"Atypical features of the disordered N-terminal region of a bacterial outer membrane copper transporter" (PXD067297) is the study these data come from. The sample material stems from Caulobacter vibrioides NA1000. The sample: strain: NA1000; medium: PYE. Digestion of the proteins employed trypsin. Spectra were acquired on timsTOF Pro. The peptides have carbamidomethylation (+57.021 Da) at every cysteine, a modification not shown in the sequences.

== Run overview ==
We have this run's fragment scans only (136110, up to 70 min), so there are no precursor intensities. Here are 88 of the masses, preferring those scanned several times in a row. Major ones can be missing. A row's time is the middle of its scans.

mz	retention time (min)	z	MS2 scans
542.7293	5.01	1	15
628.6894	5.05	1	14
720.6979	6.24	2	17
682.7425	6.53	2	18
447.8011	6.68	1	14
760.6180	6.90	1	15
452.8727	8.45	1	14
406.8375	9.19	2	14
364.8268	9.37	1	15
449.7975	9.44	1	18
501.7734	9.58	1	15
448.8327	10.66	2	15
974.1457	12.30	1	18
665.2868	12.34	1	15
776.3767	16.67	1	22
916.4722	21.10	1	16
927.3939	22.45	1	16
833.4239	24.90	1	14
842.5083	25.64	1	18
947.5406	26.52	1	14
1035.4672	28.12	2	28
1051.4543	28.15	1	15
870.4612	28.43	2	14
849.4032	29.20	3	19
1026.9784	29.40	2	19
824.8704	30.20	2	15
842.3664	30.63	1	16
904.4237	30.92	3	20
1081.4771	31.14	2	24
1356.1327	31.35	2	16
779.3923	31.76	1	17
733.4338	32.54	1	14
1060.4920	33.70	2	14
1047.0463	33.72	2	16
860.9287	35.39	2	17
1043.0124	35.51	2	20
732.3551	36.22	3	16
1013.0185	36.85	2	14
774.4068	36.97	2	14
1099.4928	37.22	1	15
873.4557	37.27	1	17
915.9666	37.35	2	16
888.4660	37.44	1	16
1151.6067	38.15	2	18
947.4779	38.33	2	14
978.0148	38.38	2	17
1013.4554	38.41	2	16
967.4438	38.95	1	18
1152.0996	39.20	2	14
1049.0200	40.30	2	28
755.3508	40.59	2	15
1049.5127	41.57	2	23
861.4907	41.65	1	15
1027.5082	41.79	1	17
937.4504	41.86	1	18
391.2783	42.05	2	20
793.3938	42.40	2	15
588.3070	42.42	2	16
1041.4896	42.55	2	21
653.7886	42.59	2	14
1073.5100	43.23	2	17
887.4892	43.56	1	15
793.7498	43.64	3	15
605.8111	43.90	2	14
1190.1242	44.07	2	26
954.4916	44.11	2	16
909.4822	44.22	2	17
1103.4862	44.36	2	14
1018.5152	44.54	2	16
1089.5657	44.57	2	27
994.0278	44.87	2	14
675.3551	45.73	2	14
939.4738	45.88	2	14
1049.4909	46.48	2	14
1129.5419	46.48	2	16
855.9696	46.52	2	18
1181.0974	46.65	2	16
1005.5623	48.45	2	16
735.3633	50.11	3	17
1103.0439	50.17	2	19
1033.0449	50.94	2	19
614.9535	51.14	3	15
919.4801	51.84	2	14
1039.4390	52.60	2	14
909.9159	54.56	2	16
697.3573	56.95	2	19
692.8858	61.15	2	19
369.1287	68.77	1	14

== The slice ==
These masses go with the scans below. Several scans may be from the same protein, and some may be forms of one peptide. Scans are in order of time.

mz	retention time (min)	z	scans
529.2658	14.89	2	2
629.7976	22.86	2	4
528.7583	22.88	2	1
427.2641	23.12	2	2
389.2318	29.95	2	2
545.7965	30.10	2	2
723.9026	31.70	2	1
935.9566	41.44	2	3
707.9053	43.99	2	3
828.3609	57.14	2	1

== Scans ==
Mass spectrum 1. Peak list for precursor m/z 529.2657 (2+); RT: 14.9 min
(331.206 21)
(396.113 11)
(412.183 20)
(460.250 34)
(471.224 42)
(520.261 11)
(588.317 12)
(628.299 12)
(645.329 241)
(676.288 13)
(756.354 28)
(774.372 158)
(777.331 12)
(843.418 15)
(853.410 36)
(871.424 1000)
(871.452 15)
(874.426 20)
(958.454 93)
Marked peaks: 331.206: y(3) +GVR, 460.250: y(4) +E, 645.329: y(6) +GQ, 774.372: y(7) +E, 871.424: y(8) +P, 958.454: y(9) +S, 628.299: y(6)-17, 756.354: y(7)-18, 853.410: y(8)-18, 520.261: p-18^2+, 412.183: PEGQ internal
Proposed sequence: VSPEGQEGVR
Confidence: 0.99
From: Methylglutaconyl-CoA hydratase (CCNA_02251, A0A0H3CA75)

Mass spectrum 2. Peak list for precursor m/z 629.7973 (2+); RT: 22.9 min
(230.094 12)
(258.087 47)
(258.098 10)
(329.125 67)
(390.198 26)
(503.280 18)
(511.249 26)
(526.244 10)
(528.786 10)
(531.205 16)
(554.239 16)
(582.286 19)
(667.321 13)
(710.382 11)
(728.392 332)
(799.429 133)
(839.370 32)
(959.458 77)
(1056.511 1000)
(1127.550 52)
Marked peaks: 390.198: y(4), 503.280: y(5) +I, 728.392: y(8) +PGA, 799.429: y(9) +A, 959.458: y(10) +C, 1056.511: y(11) +P, 1127.550: y(12) +A, 531.205: b(5), 710.382: y(8)-18, 329.125: APC internal, 511.249: PGAIGD internal, 554.239: PCAPGA internal
Proposed sequence: MAPCAPGAIGDAK
Confidence: 0.99
From: Methylglutaconyl-CoA hydratase (CCNA_02251, A0A0H3CA75)

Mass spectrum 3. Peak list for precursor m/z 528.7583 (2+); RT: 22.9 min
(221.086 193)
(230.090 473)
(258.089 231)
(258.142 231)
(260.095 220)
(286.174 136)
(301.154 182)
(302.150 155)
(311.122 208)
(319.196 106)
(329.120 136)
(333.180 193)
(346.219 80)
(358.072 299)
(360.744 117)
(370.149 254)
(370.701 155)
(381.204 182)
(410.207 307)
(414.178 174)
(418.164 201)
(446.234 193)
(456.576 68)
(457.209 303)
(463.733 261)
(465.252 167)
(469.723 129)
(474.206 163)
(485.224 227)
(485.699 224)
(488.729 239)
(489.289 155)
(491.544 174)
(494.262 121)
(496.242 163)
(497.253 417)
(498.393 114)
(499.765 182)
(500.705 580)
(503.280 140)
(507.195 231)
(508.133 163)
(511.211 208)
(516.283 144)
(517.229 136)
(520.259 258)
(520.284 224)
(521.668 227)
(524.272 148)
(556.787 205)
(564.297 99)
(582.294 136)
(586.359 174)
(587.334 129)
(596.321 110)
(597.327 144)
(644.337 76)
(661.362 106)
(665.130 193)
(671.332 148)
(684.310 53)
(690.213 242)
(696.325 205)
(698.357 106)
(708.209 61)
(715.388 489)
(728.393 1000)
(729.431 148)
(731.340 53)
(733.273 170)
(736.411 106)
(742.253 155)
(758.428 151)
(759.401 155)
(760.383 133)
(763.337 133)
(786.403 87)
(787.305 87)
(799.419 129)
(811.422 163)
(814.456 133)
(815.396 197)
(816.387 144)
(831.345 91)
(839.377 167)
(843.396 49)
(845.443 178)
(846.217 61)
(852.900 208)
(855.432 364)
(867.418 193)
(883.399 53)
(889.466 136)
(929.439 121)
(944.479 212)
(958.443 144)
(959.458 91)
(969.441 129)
Relative to scan 2, the neutral mass is about 202.08 Da lighter. Recurring here: scan 2's y(5), y(8), y(9) and y(10).
Marked peaks: 333.180: y(3) +DAK, 503.280: y(5) +IG, 728.393: y(8) +PGA, 799.419: y(9) +A, 959.458: y(10) +C, 258.089: b(2) +PC, 839.377: b(9), 311.122: b(3)-18
Proposed sequence: PCAPGAIGDAK
Confidence: 0.70
From: Methylglutaconyl-CoA hydratase (CCNA_02251, A0A0H3CA75), if the peptide is right

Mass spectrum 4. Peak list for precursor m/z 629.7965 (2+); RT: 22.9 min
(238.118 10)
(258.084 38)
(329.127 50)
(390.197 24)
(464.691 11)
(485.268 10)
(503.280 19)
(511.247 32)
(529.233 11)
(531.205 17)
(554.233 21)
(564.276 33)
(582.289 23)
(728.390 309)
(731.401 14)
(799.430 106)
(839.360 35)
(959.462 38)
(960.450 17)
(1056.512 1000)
The same precursor as scan 2 and at about the same time. The peaks in common include that scan's b(5), y(4), y(5), y(8), y(9), y(10) and y(11).
Marked peaks: 390.197: y(4), 503.280: y(5) +I, 728.390: y(8) +PGA, 799.430: y(9) +A, 959.462: y(10) +C, 1056.512: y(11) +P, 564.276: y(12)^2+ +A, 531.205: b(5), 485.268: y(5)-18, 329.127: APC internal, 511.247: PGAIGD internal
Proposed sequence: MAPCAPGAIGDAK
Confidence: 0.99
From: Methylglutaconyl-CoA hydratase (CCNA_02251, A0A0H3CA75)

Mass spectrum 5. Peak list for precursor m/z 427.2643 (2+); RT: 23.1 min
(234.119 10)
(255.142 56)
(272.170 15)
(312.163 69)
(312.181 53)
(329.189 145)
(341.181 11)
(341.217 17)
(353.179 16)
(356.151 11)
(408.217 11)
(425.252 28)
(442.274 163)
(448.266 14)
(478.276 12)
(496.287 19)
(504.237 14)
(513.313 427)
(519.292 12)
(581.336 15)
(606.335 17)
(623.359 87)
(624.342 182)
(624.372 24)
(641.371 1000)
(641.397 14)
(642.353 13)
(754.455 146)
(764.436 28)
Marked peaks: 272.170: y(2) +PR, 329.189: y(3) +G, 442.274: y(4) +L, 513.313: y(5) +A, 641.371: y(6) +Q, 754.455: y(7) +I, 341.217: b(3) +VIQ, 255.142: y(2)-17, 312.163: y(3)-17, 425.252: y(4)-17, 496.287: y(5)-17, 624.342: y(6)-17
Proposed sequence: VIQALGPR
Confidence: 0.99
From: Methylglutaconyl-CoA hydratase (CCNA_02251, A0A0H3CA75)

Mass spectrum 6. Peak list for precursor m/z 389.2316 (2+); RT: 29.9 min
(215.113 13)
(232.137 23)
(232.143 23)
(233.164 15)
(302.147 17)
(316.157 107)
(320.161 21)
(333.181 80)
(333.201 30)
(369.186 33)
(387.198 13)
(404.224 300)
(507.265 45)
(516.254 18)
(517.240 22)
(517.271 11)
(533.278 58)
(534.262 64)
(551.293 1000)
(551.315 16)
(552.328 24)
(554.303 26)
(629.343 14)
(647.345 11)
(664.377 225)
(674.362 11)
Marked peaks: 232.143: y(2) +GR, 404.224: y(4) +AT, 551.293: y(5) +F, 664.377: y(6) +L, 215.113: y(2)-17, 316.157: y(3)-17, 387.198: y(4)-17, 533.278: y(5)-18, 534.262: y(5)-17, 647.345: y(6)-17, 320.161: FAT internal
Proposed sequence: LLFATGR
Confidence: 0.99
From: Methylglutaconyl-CoA hydratase (CCNA_02251, A0A0H3CA75)

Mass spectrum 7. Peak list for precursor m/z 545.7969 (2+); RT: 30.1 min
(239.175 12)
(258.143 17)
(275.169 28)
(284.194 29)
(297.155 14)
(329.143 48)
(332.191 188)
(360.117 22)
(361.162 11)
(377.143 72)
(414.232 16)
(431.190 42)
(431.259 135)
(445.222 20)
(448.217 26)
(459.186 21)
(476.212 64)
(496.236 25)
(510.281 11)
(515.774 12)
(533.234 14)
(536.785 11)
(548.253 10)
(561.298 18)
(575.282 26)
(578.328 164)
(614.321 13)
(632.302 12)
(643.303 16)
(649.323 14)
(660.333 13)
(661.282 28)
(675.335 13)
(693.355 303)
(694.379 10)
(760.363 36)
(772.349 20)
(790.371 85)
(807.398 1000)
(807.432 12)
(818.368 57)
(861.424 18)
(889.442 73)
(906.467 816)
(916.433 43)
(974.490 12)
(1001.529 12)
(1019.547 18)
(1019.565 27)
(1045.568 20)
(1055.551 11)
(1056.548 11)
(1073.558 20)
Marked peaks: 275.169: y(2) +QK, 332.191: y(3) +G, 431.259: y(4) +V, 578.328: y(5) +F, 693.355: y(6) +D, 807.398: y(7) +N, 906.467: y(8) +V, 1019.547: y(9) +L, 510.281: y(9)^2+, 284.194: b(3) +ALV, 660.333: b(6) +NDF, 258.143: y(2)-17, 414.232: y(4)-17, 561.298: y(5)-17, 790.371: y(7)-17, 889.442: y(8)-17, 445.222: y(8)-17^2+, 1001.529: y(9)-18, 496.236: b(5)-17, 643.303: b(6)-17, 536.785: p-18^2+, 329.143: VND internal, 377.143: NDF internal, 476.212: VNDF internal
Proposed sequence: ALVNDFVGQK
Confidence: 0.99
From: Methylglutaconyl-CoA hydratase (CCNA_02251, A0A0H3CA75)

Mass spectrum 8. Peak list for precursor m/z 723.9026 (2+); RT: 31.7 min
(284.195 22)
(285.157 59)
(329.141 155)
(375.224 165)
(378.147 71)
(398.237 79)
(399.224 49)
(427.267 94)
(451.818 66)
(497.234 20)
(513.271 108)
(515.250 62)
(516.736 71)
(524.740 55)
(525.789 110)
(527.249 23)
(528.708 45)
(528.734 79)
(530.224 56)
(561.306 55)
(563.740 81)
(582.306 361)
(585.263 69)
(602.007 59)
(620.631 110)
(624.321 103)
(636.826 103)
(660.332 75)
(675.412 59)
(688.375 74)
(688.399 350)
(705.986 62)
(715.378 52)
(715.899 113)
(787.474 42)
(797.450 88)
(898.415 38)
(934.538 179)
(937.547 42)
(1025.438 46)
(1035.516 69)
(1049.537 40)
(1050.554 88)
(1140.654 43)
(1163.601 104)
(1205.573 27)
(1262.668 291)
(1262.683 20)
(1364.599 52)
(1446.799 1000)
Relative to scan 7, the neutral mass is about 356.21 Da heavier. The peaks in common include scan 7's b(3) and b(6). Moved by the same mass: that scan's y(3) to 688.399 (y(6) here), y(4) to 787.474 (y(7) here), y(5) to 934.538 (y(8) here), y(7) to 1163.601 (y(10) here), y(8) to 1262.668 (y(11) here).
Marked peaks: 375.224: y(3) +LDK, 688.399: y(6) +GQK, 787.474: y(7) +V, 934.538: y(8) +F, 1163.601: y(10) +ND, 582.306: y(10)^2+, 1262.668: y(11) +V, 688.375: y(12)^2+ +L, 284.195: b(3) +ALV, 398.237: b(4) +N, 513.271: b(5) +D, 660.332: b(6) +F, 715.378: p-17^2+, 1446.799: p, 285.157: VGQ internal, 427.267: GQKL internal
Proposed sequence: ALVNDFVGQKLDK
Confidence: 0.99
From: Methylglutaconyl-CoA hydratase (CCNA_02251, A0A0H3CA75)

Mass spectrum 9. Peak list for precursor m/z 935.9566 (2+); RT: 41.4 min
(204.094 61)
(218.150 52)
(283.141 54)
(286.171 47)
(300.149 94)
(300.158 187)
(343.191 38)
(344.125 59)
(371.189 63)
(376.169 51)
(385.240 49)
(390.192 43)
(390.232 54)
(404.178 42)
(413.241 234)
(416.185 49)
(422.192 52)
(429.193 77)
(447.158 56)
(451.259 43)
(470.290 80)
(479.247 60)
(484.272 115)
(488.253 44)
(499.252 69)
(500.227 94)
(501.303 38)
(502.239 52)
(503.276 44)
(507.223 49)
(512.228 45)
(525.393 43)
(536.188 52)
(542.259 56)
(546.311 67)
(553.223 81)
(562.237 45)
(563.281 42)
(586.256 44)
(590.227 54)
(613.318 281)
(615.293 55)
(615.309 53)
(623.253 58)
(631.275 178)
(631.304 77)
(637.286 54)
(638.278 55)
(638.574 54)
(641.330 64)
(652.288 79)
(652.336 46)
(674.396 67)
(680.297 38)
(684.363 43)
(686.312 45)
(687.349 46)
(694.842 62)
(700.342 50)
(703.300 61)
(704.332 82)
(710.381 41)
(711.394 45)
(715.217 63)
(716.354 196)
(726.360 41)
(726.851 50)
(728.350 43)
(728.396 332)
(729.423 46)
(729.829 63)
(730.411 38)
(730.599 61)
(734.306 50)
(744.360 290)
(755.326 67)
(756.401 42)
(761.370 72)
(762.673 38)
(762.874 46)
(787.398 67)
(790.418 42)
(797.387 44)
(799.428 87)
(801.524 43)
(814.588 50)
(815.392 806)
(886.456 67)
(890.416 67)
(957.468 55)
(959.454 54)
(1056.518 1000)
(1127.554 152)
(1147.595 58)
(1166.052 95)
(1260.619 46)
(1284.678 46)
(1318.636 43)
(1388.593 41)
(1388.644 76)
Against scan 2, the neutral mass is about 612.32 Da heavier. Shared peaks include scan 2's y(4), y(5), y(8), y(9), y(10), y(11) and y(12).
Marked peaks: 218.150: y(2) +AK, 390.192: y(4) +GD, 503.276: y(5) +I, 728.396: y(8) +PGA, 799.428: y(9) +A, 959.454: y(10) +C, 1056.518: y(11) +P, 1127.554: y(12) +A, 729.829: y(15)^2+ +AEM, 300.158: b(3) +DAL, 413.241: b(4) +I, 484.272: b(5) +A, 613.318: b(6) +E, 744.360: b(7) +M, 815.392: b(8) +A, 710.381: y(8)-18, 726.360: b(7)-18, 797.387: b(8)-18, 787.398: a(8)
Proposed sequence: DALIAEMAPCAPGAIGDAK
Confidence: 0.99
From: Methylglutaconyl-CoA hydratase (CCNA_02251, A0A0H3CA75)

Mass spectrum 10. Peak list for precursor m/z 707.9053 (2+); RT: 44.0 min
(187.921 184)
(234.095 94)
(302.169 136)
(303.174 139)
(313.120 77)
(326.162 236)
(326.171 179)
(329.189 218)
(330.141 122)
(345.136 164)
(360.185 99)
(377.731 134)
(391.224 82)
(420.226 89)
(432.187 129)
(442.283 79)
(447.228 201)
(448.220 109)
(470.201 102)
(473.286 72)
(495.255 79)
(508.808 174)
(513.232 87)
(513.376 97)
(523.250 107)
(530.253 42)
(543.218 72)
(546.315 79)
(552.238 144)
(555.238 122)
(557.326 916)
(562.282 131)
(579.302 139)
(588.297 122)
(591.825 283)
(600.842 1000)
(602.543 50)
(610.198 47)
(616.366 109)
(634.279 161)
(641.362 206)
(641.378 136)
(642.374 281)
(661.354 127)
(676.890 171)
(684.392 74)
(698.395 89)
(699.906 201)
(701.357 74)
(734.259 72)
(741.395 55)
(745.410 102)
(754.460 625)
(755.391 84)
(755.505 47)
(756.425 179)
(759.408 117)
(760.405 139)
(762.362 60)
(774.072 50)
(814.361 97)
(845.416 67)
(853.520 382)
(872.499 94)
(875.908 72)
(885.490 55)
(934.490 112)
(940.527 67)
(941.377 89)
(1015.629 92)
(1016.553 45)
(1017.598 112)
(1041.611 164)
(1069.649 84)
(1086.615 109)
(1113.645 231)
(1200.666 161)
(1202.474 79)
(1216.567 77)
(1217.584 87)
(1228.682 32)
Relative to scan 5, the neutral mass is about 561.28 Da heavier. Recurring here: that scan's y(3), y(4), y(6) and y(7).
Marked peaks: 329.189: y(3) +GPR, 442.283: y(4) +L, 641.378: y(6) +QA, 754.460: y(7) +I, 377.731: y(7)^2+, 853.520: y(8) +V, 508.808: y(9)^2+ +Y, 1113.645: y(10) +P, 557.326: y(10)^2+, 1200.666: y(11) +S, 600.842: y(11)^2+, 302.169: b(3) +TIS, 562.282: b(5) +PY, 661.354: b(6) +V, 1086.615: b(10), 591.825: y(11)-18^2+, 756.425: b(7)-18
Proposed sequence: TISPYVIQALGPR
Confidence: 0.99
From: Methylglutaconyl-CoA hydratase (CCNA_02251, A0A0H3CA75)

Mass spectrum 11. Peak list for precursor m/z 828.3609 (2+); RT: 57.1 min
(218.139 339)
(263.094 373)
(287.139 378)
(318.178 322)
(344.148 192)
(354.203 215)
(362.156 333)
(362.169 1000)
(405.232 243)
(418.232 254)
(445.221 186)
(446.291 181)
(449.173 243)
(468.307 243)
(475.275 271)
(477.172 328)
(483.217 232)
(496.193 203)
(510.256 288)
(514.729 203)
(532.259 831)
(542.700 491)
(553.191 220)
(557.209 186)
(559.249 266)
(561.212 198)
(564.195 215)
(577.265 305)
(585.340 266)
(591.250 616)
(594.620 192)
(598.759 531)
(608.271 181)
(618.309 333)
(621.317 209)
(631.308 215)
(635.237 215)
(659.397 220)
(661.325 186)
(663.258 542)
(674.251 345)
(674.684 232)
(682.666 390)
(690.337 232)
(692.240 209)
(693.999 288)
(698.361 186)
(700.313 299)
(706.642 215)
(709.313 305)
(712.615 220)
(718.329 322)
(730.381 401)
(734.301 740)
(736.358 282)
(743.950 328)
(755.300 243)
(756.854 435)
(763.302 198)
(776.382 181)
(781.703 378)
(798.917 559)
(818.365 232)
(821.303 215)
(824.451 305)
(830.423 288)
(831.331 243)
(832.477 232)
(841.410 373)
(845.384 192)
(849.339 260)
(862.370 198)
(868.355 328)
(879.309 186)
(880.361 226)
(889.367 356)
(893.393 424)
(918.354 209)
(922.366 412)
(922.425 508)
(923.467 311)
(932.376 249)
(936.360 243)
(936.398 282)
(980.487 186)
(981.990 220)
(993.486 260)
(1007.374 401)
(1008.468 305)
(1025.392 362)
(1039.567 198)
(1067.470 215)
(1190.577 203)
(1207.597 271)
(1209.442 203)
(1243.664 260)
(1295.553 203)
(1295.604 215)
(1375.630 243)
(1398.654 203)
Marked peaks: 362.156: y(3) +VDE, 532.259: y(5) +GL, 736.358: y(7) +GF, 922.425: y(8) +W, 993.486: y(9) +A, 362.169: b(3) +VFD, 663.258: b(6) +ADD, 734.301: b(7) +A, 344.148: y(3)-18, 661.325: y(6)-18, 718.329: y(7)-18, 1375.630: b(13)-18
Proposed sequence: VFDADDAWGFGLVDE
Confidence: 0.70
From: Methylglutaconyl-CoA hydratase (CCNA_02251, A0A0H3CA75), if the peptide is right

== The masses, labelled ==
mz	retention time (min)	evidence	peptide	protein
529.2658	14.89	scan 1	VSPEGQEGVR	Methylglutaconyl-CoA hydratase (A0A0H3CA75)
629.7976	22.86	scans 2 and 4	MAPCAPGAIGDAK	Methylglutaconyl-CoA hydratase (A0A0H3CA75)
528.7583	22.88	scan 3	PCAPGAIGDAK (uncertain)	Methylglutaconyl-CoA hydratase (A0A0H3CA75), if the peptide is right
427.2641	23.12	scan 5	VIQALGPR	Methylglutaconyl-CoA hydratase (A0A0H3CA75)
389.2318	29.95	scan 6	LLFATGR	Methylglutaconyl-CoA hydratase (A0A0H3CA75)
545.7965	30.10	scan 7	ALVNDFVGQK	Methylglutaconyl-CoA hydratase (A0A0H3CA75)
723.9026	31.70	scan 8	ALVNDFVGQKLDK	Methylglutaconyl-CoA hydratase (A0A0H3CA75)
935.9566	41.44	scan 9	DALIAEMAPCAPGAIGDAK	Methylglutaconyl-CoA hydratase (A0A0H3CA75)
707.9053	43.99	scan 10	TISPYVIQALGPR	Methylglutaconyl-CoA hydratase (A0A0H3CA75)
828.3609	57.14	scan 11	VFDADDAWGFGLVDE (uncertain)	Methylglutaconyl-CoA hydratase (A0A0H3CA75), if the peptide is right

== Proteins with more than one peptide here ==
- Scans 1, 2, 4, 5, 6, 7, 8, 9 and 10: 8 peptides of Methylglutaconyl-CoA hydratase (CCNA_02251, A0A0H3CA75). These scans cover residues 162-174, 178-184, 212-243 and 258-267 of its 279 residues. Scans 3 and 11 may belong here too.